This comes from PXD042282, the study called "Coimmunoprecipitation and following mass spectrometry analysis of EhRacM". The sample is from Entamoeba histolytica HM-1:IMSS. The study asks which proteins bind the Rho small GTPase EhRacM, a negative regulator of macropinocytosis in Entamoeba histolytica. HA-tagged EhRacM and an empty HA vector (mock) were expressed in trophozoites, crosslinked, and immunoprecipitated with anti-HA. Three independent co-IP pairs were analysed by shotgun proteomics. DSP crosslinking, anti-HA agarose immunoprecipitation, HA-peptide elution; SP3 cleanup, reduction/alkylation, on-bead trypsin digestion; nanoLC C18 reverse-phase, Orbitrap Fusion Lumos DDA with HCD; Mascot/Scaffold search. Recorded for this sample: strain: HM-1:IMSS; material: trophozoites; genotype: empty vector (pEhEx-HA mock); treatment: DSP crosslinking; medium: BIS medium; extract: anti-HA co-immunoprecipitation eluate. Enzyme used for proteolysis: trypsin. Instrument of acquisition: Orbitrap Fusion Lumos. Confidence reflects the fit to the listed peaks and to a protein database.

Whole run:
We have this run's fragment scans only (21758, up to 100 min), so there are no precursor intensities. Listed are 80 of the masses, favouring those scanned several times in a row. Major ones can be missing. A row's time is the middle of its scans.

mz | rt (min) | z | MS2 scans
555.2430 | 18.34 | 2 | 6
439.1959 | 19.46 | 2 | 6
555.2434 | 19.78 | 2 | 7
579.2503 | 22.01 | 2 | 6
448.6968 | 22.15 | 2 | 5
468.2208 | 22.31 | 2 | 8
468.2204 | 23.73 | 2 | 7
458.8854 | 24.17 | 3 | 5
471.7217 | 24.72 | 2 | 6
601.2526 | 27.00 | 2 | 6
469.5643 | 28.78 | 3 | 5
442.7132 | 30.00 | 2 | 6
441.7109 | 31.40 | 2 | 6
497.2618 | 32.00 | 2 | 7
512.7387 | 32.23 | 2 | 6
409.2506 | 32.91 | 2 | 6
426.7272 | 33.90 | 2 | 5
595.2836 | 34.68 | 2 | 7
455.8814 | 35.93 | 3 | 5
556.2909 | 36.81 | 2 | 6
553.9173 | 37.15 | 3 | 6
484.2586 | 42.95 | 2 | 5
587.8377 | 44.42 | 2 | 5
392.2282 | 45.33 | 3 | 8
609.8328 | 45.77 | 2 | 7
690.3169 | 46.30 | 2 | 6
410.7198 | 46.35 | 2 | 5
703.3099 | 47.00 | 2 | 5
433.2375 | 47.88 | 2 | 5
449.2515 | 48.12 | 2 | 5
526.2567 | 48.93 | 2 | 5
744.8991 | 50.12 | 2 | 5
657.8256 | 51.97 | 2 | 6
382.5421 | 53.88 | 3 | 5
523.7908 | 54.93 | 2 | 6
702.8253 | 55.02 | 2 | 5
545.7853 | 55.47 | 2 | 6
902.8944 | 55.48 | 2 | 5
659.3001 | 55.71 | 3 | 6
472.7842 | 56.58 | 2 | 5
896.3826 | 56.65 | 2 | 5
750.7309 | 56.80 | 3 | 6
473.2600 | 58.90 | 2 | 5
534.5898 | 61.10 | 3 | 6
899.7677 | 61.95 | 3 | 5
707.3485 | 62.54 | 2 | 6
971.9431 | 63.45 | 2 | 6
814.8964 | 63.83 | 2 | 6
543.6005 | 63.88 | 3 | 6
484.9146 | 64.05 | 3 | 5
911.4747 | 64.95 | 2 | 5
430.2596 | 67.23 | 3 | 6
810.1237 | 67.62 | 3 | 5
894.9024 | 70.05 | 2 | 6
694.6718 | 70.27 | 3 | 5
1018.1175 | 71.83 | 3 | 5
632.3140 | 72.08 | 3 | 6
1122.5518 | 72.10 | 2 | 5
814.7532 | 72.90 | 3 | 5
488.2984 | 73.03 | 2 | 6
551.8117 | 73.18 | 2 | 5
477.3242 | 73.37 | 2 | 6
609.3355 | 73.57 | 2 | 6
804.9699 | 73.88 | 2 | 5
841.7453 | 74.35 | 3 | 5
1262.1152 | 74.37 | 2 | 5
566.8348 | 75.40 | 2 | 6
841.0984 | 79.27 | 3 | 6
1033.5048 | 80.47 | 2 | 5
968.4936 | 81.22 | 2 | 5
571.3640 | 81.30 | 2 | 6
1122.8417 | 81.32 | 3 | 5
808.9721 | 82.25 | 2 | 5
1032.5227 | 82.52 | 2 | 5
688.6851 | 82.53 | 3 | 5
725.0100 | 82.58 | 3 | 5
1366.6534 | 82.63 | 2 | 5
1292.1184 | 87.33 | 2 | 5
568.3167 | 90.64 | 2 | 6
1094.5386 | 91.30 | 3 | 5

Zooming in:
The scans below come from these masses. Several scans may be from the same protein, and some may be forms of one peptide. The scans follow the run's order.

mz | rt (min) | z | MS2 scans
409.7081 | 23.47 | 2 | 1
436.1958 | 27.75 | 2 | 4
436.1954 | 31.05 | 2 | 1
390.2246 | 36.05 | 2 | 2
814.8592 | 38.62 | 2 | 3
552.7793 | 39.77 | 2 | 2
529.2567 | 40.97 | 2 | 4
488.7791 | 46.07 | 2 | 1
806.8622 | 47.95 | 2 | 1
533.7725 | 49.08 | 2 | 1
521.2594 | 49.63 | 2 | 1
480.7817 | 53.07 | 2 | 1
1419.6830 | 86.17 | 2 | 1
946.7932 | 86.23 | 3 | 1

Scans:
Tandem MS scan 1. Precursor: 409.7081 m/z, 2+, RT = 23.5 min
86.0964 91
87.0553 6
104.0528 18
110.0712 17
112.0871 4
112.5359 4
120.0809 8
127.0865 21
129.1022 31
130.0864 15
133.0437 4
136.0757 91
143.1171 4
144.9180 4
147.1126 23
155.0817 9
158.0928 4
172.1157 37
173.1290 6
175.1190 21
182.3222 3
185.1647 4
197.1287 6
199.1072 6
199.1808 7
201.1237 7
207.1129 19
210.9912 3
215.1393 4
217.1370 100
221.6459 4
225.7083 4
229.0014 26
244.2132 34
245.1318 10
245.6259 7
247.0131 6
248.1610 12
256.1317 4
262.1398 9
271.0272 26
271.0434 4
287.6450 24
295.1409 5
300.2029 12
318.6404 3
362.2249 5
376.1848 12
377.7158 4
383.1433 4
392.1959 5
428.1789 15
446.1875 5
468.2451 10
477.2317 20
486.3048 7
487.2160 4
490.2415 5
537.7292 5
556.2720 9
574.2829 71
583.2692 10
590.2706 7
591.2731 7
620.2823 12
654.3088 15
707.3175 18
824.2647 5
Interpreted peaks:
y1	147.1126
y2	262.1398
y3	376.1848
y4	477.2317
y5	574.2829
y5^2	287.6450
b2	245.1318
y1-H2O	129.1022
y1-NH3	130.0864
y5-H2O	556.2720
a2	217.1370
int PTND	428.1789
L/I immonium	86.0964
N immonium	87.0553
M immonium	104.0528
Best candidate: MIPTNDK
Assignment confidence: confident, 99%
Source protein: Elongation factor 2 (EHI_166810, B1N306)

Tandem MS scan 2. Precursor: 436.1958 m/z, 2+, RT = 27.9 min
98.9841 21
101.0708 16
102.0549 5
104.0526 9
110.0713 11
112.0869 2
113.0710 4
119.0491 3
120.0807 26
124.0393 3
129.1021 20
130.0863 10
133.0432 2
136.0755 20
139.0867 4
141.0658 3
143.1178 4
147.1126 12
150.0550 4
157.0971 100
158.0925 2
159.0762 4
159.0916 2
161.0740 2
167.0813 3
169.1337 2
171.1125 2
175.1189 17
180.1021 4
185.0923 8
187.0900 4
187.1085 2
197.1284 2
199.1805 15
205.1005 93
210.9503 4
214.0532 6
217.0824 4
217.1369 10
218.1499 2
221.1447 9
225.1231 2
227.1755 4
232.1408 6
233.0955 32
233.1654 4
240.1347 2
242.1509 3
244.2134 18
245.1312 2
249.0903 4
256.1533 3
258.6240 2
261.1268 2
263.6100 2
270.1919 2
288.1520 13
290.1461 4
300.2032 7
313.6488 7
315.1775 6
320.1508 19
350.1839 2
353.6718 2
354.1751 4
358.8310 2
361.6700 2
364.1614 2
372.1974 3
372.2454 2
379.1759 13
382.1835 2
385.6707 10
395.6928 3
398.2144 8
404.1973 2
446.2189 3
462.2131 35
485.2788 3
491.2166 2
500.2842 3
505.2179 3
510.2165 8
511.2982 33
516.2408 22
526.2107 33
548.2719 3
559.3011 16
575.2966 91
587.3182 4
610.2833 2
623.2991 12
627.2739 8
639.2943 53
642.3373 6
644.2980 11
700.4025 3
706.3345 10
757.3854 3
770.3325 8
Interpreted peaks:
y1	175.1189
y2	232.1408
y3	379.1759
y4	526.2107
y4^2	263.6100
y5	639.2943
y5^2	320.1508
y6	770.3325
y6^2	385.6707
b2	233.0955
y1-NH3	158.0925
y3-CH4SO	315.1775
y4-CH4SO	462.2131
y5-CH4SO	575.2966
y5-CH4SO^2	288.1520
y6-CH4SO	706.3345
y6-CH4SO^2	353.6718
a2	205.1005
precursor-CH4SO^2	404.1973
M immonium	104.0526
R-NH3 immonium	112.0869
Best candidate: TMLM[+15.9949]M[+15.9949]GR
Assignment confidence: confident, 99%
Source protein: Elongation factor 2 (EHI_166810, B1N306)

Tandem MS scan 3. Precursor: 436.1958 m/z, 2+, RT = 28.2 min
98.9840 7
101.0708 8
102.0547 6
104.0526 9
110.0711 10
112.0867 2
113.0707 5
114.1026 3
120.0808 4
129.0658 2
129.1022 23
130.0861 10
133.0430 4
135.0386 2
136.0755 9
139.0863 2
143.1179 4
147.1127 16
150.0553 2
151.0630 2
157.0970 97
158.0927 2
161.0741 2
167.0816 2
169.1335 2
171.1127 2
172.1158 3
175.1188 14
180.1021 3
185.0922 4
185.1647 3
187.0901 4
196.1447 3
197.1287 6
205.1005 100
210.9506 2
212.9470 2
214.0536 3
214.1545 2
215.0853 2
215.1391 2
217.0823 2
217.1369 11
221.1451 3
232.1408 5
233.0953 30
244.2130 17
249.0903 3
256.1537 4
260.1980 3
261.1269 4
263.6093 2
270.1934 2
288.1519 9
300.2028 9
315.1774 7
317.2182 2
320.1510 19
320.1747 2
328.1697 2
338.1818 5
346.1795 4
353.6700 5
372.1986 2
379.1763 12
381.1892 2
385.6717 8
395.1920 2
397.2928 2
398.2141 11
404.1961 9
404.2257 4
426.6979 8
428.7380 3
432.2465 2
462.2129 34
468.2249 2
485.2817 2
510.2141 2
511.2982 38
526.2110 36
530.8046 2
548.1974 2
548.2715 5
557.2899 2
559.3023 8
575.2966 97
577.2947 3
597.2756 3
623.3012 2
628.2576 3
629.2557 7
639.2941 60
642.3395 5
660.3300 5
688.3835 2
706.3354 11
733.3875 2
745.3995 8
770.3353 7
Same precursor as scan 2 and at about the same time. The peaks in common include that scan's y2, y3, y4, y4^2, y5, y5^2, y6 and y6^2.
Interpreted peaks:
y1	175.1188
y2	232.1408
y3	379.1763
y4	526.2110
y4^2	263.6093
y5	639.2941
y5^2	320.1510
y6	770.3353
y6^2	385.6717
b2	233.0953
b3	346.1795
y1-NH3	158.0927
y3-CH4SO	315.1774
y4-CH4SO	462.2129
y5-CH4SO	575.2966
y5-CH4SO^2	288.1519
y6-CH4SO	706.3354
y6-CH4SO^2	353.6700
b2-H2O	215.0853
b3-H2O	328.1697
a2	205.1005
precursor-CH4SO^2	404.1961
M immonium	104.0526
R-NH3 immonium	112.0867
Best candidate: TMLM[+15.9949]M[+15.9949]GR
Assignment confidence: confident, 99%
Source protein: Elongation factor 2 (EHI_166810, B1N306)

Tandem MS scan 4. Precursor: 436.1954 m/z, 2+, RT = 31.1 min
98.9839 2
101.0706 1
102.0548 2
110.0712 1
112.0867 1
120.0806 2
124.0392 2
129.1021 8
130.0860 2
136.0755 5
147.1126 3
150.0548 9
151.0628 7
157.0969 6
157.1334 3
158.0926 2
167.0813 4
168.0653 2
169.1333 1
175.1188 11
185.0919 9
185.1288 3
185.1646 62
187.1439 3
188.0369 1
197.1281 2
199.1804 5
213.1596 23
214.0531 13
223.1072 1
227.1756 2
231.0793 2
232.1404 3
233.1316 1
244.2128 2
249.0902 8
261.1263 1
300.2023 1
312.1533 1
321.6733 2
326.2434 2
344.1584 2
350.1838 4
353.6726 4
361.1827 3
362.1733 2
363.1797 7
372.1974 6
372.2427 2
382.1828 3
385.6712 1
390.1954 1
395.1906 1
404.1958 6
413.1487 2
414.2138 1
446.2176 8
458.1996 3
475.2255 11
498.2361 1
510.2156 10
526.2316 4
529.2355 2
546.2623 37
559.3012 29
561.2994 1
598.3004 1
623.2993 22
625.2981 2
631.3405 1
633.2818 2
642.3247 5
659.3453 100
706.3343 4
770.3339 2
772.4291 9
Same precursor as scan 2, but 3 min later. A modification may sit on another residue here, which would move the fragments between the two sites. The peaks in common include scan 2's y1, y2, y6 and y6^2.
Interpreted peaks:
y1	175.1188
y2	232.1404
y3	363.1797
y4	510.2156
y5	623.2993
y5^2	312.1533
y6	770.3339
y6^2	385.6712
b2	249.0902
b3	362.1733
y1-NH3	158.0926
y4-CH4SO	446.2176
y5-CH4SO	559.3012
y6-CH4SO	706.3343
y6-CH4SO^2	353.6726
b2-CH4SO	185.0919
b2-H2O	231.0793
precursor-CH4SO^2	404.1958
R-NH3 immonium	112.0867
Best candidate: TM[+15.9949]LM[+15.9949]MGR
Assignment confidence: fairly confident, 90%
Source protein: Elongation factor 2 (EHI_166810, B1N306)
Likely interfering peptide: VILANGER (2+, m/z 436.25): b2 213.1596, b3 326.2434, y3 361.1827, y4 475.2255, y5 546.2623, y6 659.3453, y7 772.4291

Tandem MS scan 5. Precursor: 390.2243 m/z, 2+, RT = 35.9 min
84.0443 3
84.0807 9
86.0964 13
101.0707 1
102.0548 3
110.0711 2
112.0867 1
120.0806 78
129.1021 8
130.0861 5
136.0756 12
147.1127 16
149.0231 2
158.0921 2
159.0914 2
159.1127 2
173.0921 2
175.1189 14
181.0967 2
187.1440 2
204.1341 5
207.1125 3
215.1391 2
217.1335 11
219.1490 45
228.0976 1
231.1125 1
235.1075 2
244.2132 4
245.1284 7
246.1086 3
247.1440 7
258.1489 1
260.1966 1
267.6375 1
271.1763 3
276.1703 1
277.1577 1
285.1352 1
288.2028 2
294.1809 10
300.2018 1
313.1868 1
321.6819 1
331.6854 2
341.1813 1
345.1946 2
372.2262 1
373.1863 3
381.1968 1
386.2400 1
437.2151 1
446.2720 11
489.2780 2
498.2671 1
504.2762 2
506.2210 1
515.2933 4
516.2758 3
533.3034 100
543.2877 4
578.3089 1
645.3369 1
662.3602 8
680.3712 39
Interpreted peaks:
y1	175.1189
y2	288.2028
y4	446.2720
y5	533.3034
y6	680.3712
b2	247.1440
y1-NH3	158.0921
y2-NH3	271.1763
y3-NH3	372.2262
y5-H2O	515.2933
y5-NH3	516.2758
y5-H2O^2	258.1489
y6-H2O	662.3602
y6-H2O^2	331.6854
b4-H2O	373.1863
a2	219.1490
int TI-CO	187.1440
int FS-CO	207.1125
int TI	215.1391
int SGT-H2O	228.0976
int FS	235.1075
int SGT	246.1086
L/I immonium	86.0964
R-NH3 immonium	112.0867
F immonium	120.0806
Best candidate: VFSGTIR
Assignment confidence: confident, 99%
Source protein: Elongation factor 2 (EHI_166810, B1N306)

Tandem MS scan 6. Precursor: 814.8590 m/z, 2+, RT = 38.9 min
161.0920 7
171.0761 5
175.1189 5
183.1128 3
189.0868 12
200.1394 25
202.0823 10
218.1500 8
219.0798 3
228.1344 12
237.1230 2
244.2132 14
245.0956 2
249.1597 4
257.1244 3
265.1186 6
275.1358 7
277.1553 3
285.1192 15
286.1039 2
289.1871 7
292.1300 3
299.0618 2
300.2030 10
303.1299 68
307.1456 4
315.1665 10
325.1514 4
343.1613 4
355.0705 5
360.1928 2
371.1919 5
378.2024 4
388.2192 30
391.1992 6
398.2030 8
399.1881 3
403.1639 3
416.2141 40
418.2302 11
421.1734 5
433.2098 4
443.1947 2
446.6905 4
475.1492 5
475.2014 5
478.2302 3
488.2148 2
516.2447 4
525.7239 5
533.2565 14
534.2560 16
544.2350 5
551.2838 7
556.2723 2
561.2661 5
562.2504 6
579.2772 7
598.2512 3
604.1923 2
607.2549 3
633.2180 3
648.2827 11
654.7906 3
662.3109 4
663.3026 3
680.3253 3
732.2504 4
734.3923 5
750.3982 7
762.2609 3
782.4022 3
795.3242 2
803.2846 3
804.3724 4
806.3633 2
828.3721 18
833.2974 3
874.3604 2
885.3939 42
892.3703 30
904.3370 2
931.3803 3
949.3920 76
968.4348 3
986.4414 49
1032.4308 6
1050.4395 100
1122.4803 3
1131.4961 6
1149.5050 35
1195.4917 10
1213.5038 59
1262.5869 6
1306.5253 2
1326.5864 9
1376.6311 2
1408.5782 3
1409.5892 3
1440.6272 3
Interpreted peaks:
y2	218.1500
y3	289.1871
y4	418.2302
y5	533.2565
y6	648.2827
y7	795.3242
y8	892.3703
y8^2	446.6905
y9	949.3920
y9^2	475.2014
y10	1050.4395
y10^2	525.7239
y11	1213.5038
y11^2	607.2549
y12	1326.5864
y13	1440.6272
b2	189.0868
b3	303.1299
b4	416.2141
b5	579.2772
b6	680.3253
y2-H2O	200.1394
y8-CH4SO	828.3721
y8-H2O	874.3604
y9-CH4SO	885.3939
y9-H2O	931.3803
y10-CH4SO	986.4414
y10-H2O	1032.4308
y11-CH4SO	1149.5050
y11-H2O	1195.4917
y11-H2O^2	598.2512
y12-CH4SO	1262.5869
y12-H2O^2	654.7906
y13-CH4SO	1376.6311
b2-H2O	171.0761
b3-H2O	285.1192
b3-NH3	286.1039
b4-H2O	398.2030
b4-NH3	399.1881
b5-H2O	561.2661
b5-NH3	562.2504
b6-H2O	662.3109
b6-NH3	663.3026
a2	161.0920
a3	275.1358
a4	388.2192
a5	551.2838
int SN	202.0823
int NL	228.1344
int YT-CO	237.1230
int PM[+15.9949]	245.0956
int LY-CO	249.1597
int YT	265.1186
int LY	277.1553
int SNL	315.1665
int LYT-H2O	360.1928
int LYT	378.2024
int NLY	391.1992
int TGPM[+15.9949]	403.1639
int PM[+15.9949]DD	475.1492
int SNLY	478.2302
int PM[+15.9949]DDE	604.1923
Best candidate: TSNLYTGPM[+15.9949]DDEAAK
Assignment confidence: confident, 99%
Source protein: Elongation factor 2 (EHI_166810, B1N306)

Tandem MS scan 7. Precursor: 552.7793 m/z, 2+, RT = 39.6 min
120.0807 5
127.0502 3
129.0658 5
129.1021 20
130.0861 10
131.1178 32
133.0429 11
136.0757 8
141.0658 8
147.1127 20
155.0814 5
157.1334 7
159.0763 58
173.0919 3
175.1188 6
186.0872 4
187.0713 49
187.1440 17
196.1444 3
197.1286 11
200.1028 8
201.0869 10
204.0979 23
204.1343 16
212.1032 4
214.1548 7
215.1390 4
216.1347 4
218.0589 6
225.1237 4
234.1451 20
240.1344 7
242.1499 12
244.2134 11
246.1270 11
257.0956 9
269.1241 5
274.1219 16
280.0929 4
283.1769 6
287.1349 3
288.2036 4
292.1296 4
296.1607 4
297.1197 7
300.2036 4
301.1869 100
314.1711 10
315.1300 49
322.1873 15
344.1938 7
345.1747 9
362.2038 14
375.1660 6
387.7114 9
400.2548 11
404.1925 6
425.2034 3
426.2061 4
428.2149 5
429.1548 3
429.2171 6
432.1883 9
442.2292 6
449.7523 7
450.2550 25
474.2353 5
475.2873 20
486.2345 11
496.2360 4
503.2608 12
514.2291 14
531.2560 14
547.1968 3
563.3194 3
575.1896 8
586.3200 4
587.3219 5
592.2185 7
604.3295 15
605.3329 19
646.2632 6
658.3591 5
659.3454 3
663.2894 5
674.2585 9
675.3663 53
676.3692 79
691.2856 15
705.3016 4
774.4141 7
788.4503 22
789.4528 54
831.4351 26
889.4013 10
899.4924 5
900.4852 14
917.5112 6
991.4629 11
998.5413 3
Interpreted peaks:
y1	147.1127
y2	204.1343
y3	301.1869
y4	400.2548
y5	563.3194
y7	774.4141
y7^2	387.7114
y8	831.4351
y9	991.4629
y9^2	496.2360
b2	274.1219
b6	705.3016
y1-H2O	129.1021
y1-NH3	130.0861
y3-H2O	283.1769
a2	246.1270
C(cam) immonium	133.0429
Y immonium	136.0757
Best candidate: IC[+57.0215]GPNYVPGK
Assignment confidence: confident, 99%
Source protein: Elongation factor 2 (EHI_166810, B1N306)
Likely interfering peptide: DAQIAELQSK (2+, m/z 551.79): b2 187.0713, y2 234.1451, b3 315.1300, y3 362.2038, b4 428.2149, y4 475.2873, y5 604.3295, y6 675.3663, y7 788.4503

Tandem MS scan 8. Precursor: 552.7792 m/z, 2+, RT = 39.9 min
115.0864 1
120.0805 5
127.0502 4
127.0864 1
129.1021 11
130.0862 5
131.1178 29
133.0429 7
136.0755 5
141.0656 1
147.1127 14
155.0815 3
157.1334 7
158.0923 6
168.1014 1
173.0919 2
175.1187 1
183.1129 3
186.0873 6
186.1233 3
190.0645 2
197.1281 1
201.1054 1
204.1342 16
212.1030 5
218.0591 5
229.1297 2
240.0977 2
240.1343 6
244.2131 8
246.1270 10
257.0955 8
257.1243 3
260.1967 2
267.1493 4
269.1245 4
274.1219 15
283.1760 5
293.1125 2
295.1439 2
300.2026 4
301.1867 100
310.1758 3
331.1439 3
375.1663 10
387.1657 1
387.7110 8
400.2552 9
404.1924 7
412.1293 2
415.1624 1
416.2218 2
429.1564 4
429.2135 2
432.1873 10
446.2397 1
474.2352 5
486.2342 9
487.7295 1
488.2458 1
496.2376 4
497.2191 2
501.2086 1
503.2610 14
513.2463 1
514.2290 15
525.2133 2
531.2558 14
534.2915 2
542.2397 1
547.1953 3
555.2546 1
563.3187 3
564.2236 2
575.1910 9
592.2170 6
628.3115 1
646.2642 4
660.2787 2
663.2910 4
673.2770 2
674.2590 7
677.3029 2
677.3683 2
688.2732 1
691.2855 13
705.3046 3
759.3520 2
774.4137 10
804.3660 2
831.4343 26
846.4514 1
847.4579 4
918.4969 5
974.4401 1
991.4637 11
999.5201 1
The same precursor as scan 7 and at about the same time. The peaks in common include that scan's y3, y4, y5, y7, y7^2, y8, y9 and y9^2.
Interpreted peaks:
y1	147.1127
y2	204.1342
y3	301.1867
y4	400.2552
y5	563.3187
y6	677.3683
y7	774.4137
y7^2	387.7110
y8	831.4343
y8^2	416.2218
y9	991.4637
y9^2	496.2376
b2	274.1219
b3	331.1439
b5	542.2397
b6	705.3046
b7	804.3660
y1-H2O	129.1021
y1-NH3	130.0862
y2-H2O	186.1233
y3-H2O	283.1760
y9-NH3	974.4401
b5-NH3	525.2133
b6-NH3	688.2732
a2	246.1270
a6	677.3029
int GP-CO	127.0864
int GP	155.0815
int C[+57.0215]G-CO	190.0645
int VP	197.1281
int PN	212.1030
int C[+57.0215]G	218.0591
int GPN	269.1245
int PNY	375.1663
int C[+57.0215]GPN	429.1564
int GPNY	432.1873
int PNYV	474.2352
int PNYVPG	628.3115
C(cam) immonium	133.0429
Y immonium	136.0755
Best candidate: IC[+57.0215]GPNYVPGK
Assignment confidence: confident, 99%
Source protein: Elongation factor 2 (EHI_166810, B1N306)

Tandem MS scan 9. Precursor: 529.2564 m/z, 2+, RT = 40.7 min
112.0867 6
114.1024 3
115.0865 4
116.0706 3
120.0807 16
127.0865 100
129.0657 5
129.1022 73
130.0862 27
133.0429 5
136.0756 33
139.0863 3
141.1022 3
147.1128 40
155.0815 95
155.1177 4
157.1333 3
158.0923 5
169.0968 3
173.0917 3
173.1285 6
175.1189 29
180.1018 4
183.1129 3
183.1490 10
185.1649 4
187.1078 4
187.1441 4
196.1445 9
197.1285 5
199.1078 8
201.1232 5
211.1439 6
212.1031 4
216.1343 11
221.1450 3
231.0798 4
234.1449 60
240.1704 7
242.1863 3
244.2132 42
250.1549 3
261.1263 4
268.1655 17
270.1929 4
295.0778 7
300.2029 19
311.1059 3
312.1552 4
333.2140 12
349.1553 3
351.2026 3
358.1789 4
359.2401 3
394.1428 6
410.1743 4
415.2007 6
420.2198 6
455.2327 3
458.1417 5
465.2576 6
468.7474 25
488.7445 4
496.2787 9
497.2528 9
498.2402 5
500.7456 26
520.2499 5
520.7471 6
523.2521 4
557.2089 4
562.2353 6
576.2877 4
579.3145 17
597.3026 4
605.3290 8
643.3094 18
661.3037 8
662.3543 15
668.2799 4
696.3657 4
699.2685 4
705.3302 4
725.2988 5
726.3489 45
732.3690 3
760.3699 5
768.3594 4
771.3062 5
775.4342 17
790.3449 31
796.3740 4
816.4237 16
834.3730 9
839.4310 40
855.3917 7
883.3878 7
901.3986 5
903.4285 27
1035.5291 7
Interpreted peaks:
y1	147.1128
y2	234.1449
y3	333.2140
y4	496.2787
y5	643.3094
y6	790.3449
y7	903.4285
y8^2	500.7456
b2	155.0815
b3	268.1655
b4	415.2007
b5	562.2353
b6	725.2988
y1-H2O	129.1022
y1-NH3	130.0862
y2-H2O	216.1343
y5-CH4SO	579.3145
y6-CH4SO	726.3489
y7-CH4SO	839.4310
y8-CH4SO^2	468.7474
b3-H2O	250.1549
b4-CH4SO	351.2026
b5-CH4SO	498.2402
b6-CH4SO	661.3037
b7-CH4SO	760.3699
a2	127.0865
a3	240.1704
precursor-H2O^2	520.2499
precursor-NH3^2	520.7471
int VS-H2O	169.0968
int PL-CO	183.1490
int VS	187.1078
int PL	211.1439
int LM[+15.9949]	261.1263
int M[+15.9949]M[+15.9949]	295.0778
int M[+15.9949]Y	311.1059
int PLM[+15.9949]	358.1789
int M[+15.9949]YV	410.1743
int M[+15.9949]M[+15.9949]Y	458.1417
int M[+15.9949]M[+15.9949]YV	557.2089
int PLM[+15.9949]M[+15.9949]Y	668.2799
Y immonium	136.0756
Best candidate: GPLM[+15.9949]M[+15.9949]YVSK
Assignment confidence: confident, 99%
Source protein: Elongation factor 2 (EHI_166810, B1N306)

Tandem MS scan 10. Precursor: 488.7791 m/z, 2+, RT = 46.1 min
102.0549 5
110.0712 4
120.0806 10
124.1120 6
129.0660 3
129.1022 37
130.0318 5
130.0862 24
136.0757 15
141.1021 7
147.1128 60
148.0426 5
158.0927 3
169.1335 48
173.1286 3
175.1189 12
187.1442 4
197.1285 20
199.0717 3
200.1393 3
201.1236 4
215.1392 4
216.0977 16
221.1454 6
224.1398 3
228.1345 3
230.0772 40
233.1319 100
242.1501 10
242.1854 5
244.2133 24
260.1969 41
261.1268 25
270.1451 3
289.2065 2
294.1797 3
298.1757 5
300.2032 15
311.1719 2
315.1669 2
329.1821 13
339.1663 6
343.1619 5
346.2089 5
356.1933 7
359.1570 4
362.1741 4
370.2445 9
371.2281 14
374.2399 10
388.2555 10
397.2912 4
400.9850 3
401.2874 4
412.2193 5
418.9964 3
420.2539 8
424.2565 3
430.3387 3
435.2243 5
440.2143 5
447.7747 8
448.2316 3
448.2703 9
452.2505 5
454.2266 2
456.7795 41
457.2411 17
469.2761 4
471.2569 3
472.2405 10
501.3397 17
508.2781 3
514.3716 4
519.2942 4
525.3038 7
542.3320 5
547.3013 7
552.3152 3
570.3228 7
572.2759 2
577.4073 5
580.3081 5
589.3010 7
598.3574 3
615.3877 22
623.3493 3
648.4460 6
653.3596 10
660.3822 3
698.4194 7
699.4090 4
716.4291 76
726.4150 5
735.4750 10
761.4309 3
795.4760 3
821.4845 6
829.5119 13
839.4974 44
Interpreted peaks:
y1	147.1128
y2	260.1969
y3	388.2555
y4	501.3397
y5	615.3877
y6	716.4291
y7	829.5119
b2	261.1268
b3	362.1741
b5	589.3010
y1-H2O	129.1022
y1-NH3	130.0862
y2-H2O	242.1854
y3-H2O	370.2445
y3-NH3	371.2281
y5-NH3	598.3574
y6-H2O	698.4194
y6-NH3	699.4090
b2-CH4SO	197.1285
b3-CH4SO	298.1757
b4-CH4SO	412.2193
b5-CH4SO	525.3038
b5-NH3	572.2759
b6-CH4SO	653.3596
a2	233.1319
precursor-CH4SO^2	456.7795
int LTN-H2O	311.1719
int LTN	329.1821
int NLQ	356.1933
int TNLQ	457.2411
int NLQI	469.2761
Best candidate: M[+15.9949]LTNLQIK
Assignment confidence: confident, 99%
Source protein: Elongation factor 2 (EHI_166810, B1N306)

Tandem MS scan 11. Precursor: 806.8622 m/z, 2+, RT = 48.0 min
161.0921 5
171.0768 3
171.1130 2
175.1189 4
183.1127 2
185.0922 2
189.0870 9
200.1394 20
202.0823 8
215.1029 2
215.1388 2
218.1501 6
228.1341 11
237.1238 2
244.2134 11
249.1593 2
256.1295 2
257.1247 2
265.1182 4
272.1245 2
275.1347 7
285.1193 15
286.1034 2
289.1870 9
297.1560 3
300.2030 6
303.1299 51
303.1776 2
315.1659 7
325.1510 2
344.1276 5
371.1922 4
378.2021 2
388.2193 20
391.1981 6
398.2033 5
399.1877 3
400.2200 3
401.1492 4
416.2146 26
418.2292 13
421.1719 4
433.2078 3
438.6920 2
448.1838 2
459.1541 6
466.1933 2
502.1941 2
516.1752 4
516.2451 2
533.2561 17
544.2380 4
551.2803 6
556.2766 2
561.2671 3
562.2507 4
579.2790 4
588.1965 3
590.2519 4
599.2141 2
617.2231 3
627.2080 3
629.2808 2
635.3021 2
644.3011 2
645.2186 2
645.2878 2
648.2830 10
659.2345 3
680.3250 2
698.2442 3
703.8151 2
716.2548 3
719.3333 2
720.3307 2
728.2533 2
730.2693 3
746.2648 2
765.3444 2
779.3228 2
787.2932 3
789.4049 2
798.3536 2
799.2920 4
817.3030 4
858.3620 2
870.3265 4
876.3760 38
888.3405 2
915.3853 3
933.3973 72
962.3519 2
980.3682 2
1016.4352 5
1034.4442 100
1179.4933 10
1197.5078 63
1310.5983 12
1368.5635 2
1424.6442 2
Compared with scan 6, the neutral mass is about 15.99 Da lighter. Recurring here: scan 6's b4, b5, b6, y2, y3, y4, y5 and y6. Moved by the same mass, divided by the ion's charge: scan 6's y7 to 779.3228, y8 to 876.3760, y8^2 to 438.6920, y9 to 933.3973, y10 to 1034.4442.
Interpreted peaks:
y2	218.1501
y3	289.1870
y4	418.2292
y5	533.2561
y6	648.2830
y7	779.3228
y8	876.3760
y8^2	438.6920
y9	933.3973
y10	1034.4442
y11	1197.5078
y12	1310.5983
y13	1424.6442
b2	189.0870
b3	303.1299
b4	416.2146
b5	579.2790
b6	680.3250
y2-H2O	200.1394
y4-H2O	400.2200
y8-H2O	858.3620
y9-H2O	915.3853
y10-H2O	1016.4352
y11-H2O	1179.4933
y11-H2O^2	590.2519
y13-H2O^2	703.8151
b2-H2O	171.0768
b3-H2O	285.1193
b3-NH3	286.1034
b4-H2O	398.2033
b4-NH3	399.1877
b5-H2O	561.2671
b5-NH3	562.2507
b7-H2O	719.3333
a2	161.0921
a3	275.1347
a4	388.2193
a5	551.2803
precursor-NH3^2	798.3536
int SN	202.0823
int NL	228.1341
int YT-CO	237.1238
int TGP	256.1295
int YT	265.1182
int EAA	272.1245
int SNL-H2O	297.1560
int SNL	315.1659
int PMD	344.1276
int LYT	378.2021
int NLY	391.1981
int GPMD	401.1492
int PMDD	459.1541
int PMDDE	588.1965
int PMDDEA	659.2345
Best candidate: TSNLYTGPMDDEAAK
Assignment confidence: confident, 99%
Source protein: Elongation factor 2 (EHI_166810, B1N306)

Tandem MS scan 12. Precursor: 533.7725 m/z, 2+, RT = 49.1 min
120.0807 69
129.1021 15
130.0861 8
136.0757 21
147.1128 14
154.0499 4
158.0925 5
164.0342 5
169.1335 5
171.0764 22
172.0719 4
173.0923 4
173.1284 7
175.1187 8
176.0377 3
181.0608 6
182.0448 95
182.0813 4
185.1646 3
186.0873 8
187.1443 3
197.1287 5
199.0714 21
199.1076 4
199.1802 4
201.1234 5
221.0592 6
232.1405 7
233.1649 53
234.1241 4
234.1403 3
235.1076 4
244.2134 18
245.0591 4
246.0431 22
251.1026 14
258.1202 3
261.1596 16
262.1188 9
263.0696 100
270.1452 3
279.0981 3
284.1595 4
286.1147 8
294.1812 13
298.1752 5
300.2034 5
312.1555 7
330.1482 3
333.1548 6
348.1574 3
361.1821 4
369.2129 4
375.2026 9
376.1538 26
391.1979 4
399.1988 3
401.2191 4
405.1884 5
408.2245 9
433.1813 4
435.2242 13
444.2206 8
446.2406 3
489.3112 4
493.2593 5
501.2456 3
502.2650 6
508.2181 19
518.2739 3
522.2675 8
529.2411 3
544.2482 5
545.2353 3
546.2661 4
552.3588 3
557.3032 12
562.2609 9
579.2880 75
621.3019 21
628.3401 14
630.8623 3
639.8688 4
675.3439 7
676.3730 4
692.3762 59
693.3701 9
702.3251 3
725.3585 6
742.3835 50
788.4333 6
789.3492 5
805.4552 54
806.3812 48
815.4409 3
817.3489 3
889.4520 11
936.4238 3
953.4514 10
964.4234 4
Interpreted peaks:
y1	175.1187
y2	232.1405
y3	361.1821
y4	508.2181
y5	621.3019
y7	806.3812
y8	953.4514
b2	261.1596
b3	375.2026
b4	446.2406
y1-NH3	158.0925
y4-CH4SO	444.2206
y5-CH4SO	557.3032
y6-CH4SO	628.3401
y7-CH4SO	742.3835
y7-NH3	789.3492
y8-CH4SO	889.4520
y8-NH3	936.4238
a2	233.1649
int FNA	333.1548
F immonium	120.0807
Best candidate: LFNAIM[+15.9949]EGR
Assignment confidence: confident, 99%
Source protein: Elongation factor 2 (EHI_166810, B1N306)
Likely interfering peptide: DM[+15.9949]LIGNNFK (2+, m/z 534.26): y1 147.1128, b2 263.0696, y2 294.1812, b3 376.1538, y3 408.2245, y4 522.2675, y5 579.2880, y6 692.3762, y7 805.4552

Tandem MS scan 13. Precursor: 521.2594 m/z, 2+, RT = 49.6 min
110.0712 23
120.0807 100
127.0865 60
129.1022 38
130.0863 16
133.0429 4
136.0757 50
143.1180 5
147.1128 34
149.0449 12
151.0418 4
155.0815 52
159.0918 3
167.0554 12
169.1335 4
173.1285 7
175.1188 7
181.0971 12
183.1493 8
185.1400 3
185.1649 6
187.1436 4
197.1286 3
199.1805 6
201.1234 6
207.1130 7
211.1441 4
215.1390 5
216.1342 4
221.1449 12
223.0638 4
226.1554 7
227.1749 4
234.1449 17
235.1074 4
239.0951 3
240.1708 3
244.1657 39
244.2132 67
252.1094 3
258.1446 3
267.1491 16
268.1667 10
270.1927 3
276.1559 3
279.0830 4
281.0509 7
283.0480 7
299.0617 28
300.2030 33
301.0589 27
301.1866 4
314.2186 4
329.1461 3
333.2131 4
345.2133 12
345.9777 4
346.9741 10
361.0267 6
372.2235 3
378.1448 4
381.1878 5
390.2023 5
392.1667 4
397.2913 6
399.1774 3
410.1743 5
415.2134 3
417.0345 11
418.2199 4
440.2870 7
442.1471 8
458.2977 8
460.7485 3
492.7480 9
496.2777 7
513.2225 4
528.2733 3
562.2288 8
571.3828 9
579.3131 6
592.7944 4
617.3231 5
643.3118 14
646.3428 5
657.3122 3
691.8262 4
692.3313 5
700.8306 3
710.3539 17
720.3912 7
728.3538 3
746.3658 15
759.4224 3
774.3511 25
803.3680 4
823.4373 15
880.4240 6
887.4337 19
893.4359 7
Relative to scan 9, the neutral mass is about 15.99 Da lighter. Recurring here: scan 9's b2, b3, y1, y2, y3, y4 and y5. Moved by the same mass, divided by the ion's charge: scan 9's y6 to 774.3511, y7 to 887.4337, y8^2 to 492.7480.
Interpreted peaks:
y1	147.1128
y2	234.1449
y3	333.2131
y4	496.2777
y5	643.3118
y6	774.3511
y7	887.4337
y8^2	492.7480
b2	155.0815
b3	268.1667
y1-H2O	129.1022
y1-NH3	130.0863
y2-H2O	216.1342
y5-CH4SO	579.3131
y6-CH4SO	710.3539
y7-CH4SO	823.4373
y8-CH4SO^2	460.7485
a2	127.0865
a3	240.1708
int LMM[+15.9949]	392.1667
int M[+15.9949]YV	410.1743
int MM[+15.9949]Y	442.1471
Y immonium	136.0757
Best candidate: GPLMM[+15.9949]YVSK
Assignment confidence: confident, 99%
Source protein: Elongation factor 2 (EHI_166810, B1N306)
Likely interfering peptide: RM[+15.9949]EELQILQEEK (3+, m/z 521.27): y2 276.1559, b4 562.2288, y5 646.3428, y6 759.4224, b6 803.3680

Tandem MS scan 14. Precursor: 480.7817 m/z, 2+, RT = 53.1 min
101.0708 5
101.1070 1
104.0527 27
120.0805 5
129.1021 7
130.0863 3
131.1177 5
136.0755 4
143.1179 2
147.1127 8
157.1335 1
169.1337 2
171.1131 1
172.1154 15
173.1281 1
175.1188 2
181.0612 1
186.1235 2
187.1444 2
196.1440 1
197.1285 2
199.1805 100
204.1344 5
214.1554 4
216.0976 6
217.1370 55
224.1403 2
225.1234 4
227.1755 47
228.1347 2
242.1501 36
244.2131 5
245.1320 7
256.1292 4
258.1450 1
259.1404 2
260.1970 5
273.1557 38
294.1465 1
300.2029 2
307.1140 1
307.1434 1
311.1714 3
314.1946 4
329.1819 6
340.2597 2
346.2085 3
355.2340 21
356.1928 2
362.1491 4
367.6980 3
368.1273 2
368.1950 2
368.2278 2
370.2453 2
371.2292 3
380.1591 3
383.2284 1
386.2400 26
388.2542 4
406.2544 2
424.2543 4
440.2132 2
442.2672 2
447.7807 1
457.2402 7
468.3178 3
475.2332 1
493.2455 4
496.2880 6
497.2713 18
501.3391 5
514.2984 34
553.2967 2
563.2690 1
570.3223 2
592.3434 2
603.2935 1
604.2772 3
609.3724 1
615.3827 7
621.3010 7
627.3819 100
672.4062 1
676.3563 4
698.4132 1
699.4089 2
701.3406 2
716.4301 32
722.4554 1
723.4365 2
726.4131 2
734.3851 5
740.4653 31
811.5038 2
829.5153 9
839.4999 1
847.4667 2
Relative to scan 10, this peptide measures about 15.99 Da lighter. Shared peaks include scan 10's y1, y2, y3, y4, y5, y6 and y7. Moved by the same mass: that scan's b2 to 245.1320.
Interpreted peaks:
y1	147.1127
y2	260.1970
y3	388.2542
y4	501.3391
y5	615.3827
y6	716.4301
y7	829.5153
b2	245.1320
y1-H2O	129.1021
y1-NH3	130.0863
y3-H2O	370.2453
y3-NH3	371.2292
y6-H2O	698.4132
y6-NH3	699.4089
y7-H2O	811.5038
y7-H2O^2	406.2544
a2	217.1370
int LTN-H2O	311.1714
int LTN	329.1819
int LQI	355.2340
int NLQ	356.1928
int LTNL	442.2672
int TNLQ	457.2402
Q immonium	101.0708
K immonium	101.1070
M immonium	104.0527
Best candidate: MLTNLQIK
Assignment confidence: confident, 99%
Source protein: Elongation factor 2 (EHI_166810, B1N306)

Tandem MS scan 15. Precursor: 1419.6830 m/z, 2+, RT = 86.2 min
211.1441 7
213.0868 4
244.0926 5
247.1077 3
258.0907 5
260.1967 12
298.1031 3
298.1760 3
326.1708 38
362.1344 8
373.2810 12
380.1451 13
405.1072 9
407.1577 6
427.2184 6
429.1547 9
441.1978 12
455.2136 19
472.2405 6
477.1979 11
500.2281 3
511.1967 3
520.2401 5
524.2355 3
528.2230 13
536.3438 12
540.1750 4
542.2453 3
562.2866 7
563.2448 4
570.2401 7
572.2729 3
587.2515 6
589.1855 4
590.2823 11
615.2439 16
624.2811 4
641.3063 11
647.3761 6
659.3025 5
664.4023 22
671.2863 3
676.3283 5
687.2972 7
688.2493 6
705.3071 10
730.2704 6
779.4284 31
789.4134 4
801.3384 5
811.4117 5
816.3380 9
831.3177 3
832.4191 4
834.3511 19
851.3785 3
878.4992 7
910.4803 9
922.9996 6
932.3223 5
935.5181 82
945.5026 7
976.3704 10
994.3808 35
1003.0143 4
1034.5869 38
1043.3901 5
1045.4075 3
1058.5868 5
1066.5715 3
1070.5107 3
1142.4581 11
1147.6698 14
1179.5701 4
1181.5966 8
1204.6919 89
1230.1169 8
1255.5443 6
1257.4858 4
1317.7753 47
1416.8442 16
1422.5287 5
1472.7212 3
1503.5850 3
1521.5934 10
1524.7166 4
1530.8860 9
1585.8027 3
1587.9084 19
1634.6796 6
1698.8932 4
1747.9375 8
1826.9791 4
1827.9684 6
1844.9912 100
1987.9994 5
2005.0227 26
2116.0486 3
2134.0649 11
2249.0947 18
Interpreted peaks:
y2	260.1967
y3	373.2810
y4	536.3438
y5	664.4023
y6	779.4284
y7	878.4992
y8	935.5181
y9	1034.5869
y10	1147.6698
y11	1204.6919
y12	1317.7753
y13	1416.8442
y14	1530.8860
y15	1587.9084
y16	1747.9375
y17	1844.9912
y17^2	922.9996
y18	2005.0227
y18^2	1003.0143
y19	2134.0649
y20	2249.0947
y21^2	1181.5966
y22^2	1230.1169
b3	380.1451
b4	477.1979
b5	590.2823
b6	705.3071
b7	834.3511
b8	994.3808
b12	1422.5287
b13	1521.5934
b14	1634.6796
y5-NH3	647.3761
y17-H2O	1826.9791
y17-NH3	1827.9684
y18-NH3	1987.9994
y19-H2O	2116.0486
b2-H2O	247.1077
b3-H2O	362.1344
b5-H2O	572.2729
b6-H2O	687.2972
b7-H2O	816.3380
b8-H2O	976.3704
b13-H2O	1503.5850
a5	562.2866
int PI	211.1441
int DP	213.0868
int DQ	244.0926
int C[+57.0215]P	258.0907
int DPI	326.1708
int DEC[+57.0215]	405.1072
int DQY	407.1577
int TDPI	427.2184
int PC[+57.0215]GN	429.1547
int DPID	441.1978
int PIDE	455.2136
int DQYL	520.2401
int PC[+57.0215]GNV	528.2230
int PIDEC[+57.0215]	615.2439
int PC[+57.0215]GNVI	641.3063
Best candidate: YTDPIDEC[+57.0215]PC[+57.0215]GNVIGLVGVDQYLLK
Assignment confidence: confident, 99%
Source protein: Elongation factor 2 (EHI_166810, B1N306)

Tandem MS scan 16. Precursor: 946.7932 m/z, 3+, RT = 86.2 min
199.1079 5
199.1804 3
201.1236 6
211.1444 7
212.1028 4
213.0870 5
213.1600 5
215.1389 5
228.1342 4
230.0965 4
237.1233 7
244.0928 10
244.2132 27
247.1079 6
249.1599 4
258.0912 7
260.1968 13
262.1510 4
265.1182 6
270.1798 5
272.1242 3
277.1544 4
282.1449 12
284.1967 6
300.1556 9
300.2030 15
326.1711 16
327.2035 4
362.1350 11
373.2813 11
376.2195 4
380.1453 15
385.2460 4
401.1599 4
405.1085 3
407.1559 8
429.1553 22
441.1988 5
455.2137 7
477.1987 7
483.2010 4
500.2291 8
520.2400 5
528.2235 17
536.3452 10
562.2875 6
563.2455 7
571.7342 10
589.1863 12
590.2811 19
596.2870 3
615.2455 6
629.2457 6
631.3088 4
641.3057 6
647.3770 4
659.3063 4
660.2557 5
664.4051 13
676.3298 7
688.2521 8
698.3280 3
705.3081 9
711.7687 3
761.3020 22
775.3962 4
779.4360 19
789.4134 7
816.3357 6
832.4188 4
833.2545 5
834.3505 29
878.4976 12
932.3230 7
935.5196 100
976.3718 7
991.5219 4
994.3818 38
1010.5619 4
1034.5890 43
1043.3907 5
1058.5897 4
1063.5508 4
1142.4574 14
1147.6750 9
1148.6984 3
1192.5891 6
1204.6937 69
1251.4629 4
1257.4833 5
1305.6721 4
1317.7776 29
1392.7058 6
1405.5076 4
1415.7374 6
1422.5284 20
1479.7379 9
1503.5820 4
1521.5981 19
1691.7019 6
Same neutral mass as scan 15, in a different charge state and at about the same time. Shared peaks include that scan's y5, y6, y7, y8, y9, y10, y11 and y12.
Interpreted peaks:
y2	260.1968
y3	373.2813
y4	536.3452
y5	664.4051
y6	779.4360
y7	878.4976
y8	935.5196
y9	1034.5890
y10	1147.6750
y11	1204.6937
y12	1317.7776
b2	265.1182
b3	380.1453
b4	477.1987
b5	590.2811
b6	705.3081
b7	834.3505
b8	994.3818
b10	1251.4629
b12	1422.5284
b13	1521.5981
b15	1691.7019
y5-NH3	647.3770
b2-H2O	247.1079
b3-H2O	362.1350
b7-H2O	816.3357
b8-H2O	976.3718
b12-NH3	1405.5076
b13-H2O	1503.5820
a2	237.1233
a5	562.2875
int PI	211.1444
int DP	213.0870
int VI	213.1600
int C[+57.0215]P-CO	230.0965
int DQ	244.0928
int YL-CO	249.1599
int C[+57.0215]P	258.0912
int VIG	270.1798
int GVD	272.1242
int YL	277.1544
int IGL	284.1967
int DPI	326.1711
int NVI	327.2035
int DEC[+57.0215]	405.1085
int DQY	407.1559
int PC[+57.0215]GN	429.1553
int DPID	441.1988
int PIDE	455.2137
int DQYL	520.2400
int PC[+57.0215]GNV	528.2235
int PIDEC[+57.0215]	615.2455
int PC[+57.0215]GNVI	641.3057
Best candidate: YTDPIDEC[+57.0215]PC[+57.0215]GNVIGLVGVDQYLLK
Assignment confidence: confident, 99%
Source protein: Elongation factor 2 (EHI_166810, B1N306)

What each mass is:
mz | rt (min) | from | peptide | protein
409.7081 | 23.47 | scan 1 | MIPTNDK | Elongation factor 2 (B1N306)
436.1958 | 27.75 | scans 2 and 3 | TMLM[+15.9949]M[+15.9949]GR | Elongation factor 2 (B1N306)
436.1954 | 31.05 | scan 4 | TM[+15.9949]LM[+15.9949]MGR | Elongation factor 2 (B1N306)
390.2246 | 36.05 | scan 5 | VFSGTIR | Elongation factor 2 (B1N306)
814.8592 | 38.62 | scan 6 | TSNLYTGPM[+15.9949]DDEAAK | Elongation factor 2 (B1N306)
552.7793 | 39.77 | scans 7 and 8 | IC[+57.0215]GPNYVPGK | Elongation factor 2 (B1N306)
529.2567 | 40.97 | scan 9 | GPLM[+15.9949]M[+15.9949]YVSK | Elongation factor 2 (B1N306)
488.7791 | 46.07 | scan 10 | M[+15.9949]LTNLQIK | Elongation factor 2 (B1N306)
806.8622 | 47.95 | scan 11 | TSNLYTGPMDDEAAK | Elongation factor 2 (B1N306)
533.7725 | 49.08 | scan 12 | LFNAIM[+15.9949]EGR | Elongation factor 2 (B1N306)
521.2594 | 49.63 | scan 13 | GPLMM[+15.9949]YVSK | Elongation factor 2 (B1N306)
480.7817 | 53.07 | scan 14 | MLTNLQIK | Elongation factor 2 (B1N306)
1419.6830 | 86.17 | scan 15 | YTDPIDEC[+57.0215]PC[+57.0215]GNVIGLVGVDQYLLK | Elongation factor 2 (B1N306)
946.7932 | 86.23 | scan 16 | YTDPIDEC[+57.0215]PC[+57.0215]GNVIGLVGVDQYLLK | Elongation factor 2 (B1N306)

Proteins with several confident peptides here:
- Scans 1, 2, 3, 4, 5, 6, 7, 8, 9, 10, 11, 12, 13, 14, 15 and 16: 9 peptides of Elongation factor 2 (EHI_166810, B1N306). These scans cover residues 282-290, 297-304, 351-365, 374-389, 398-404, 411-420 and 432-463 of its 874 residues.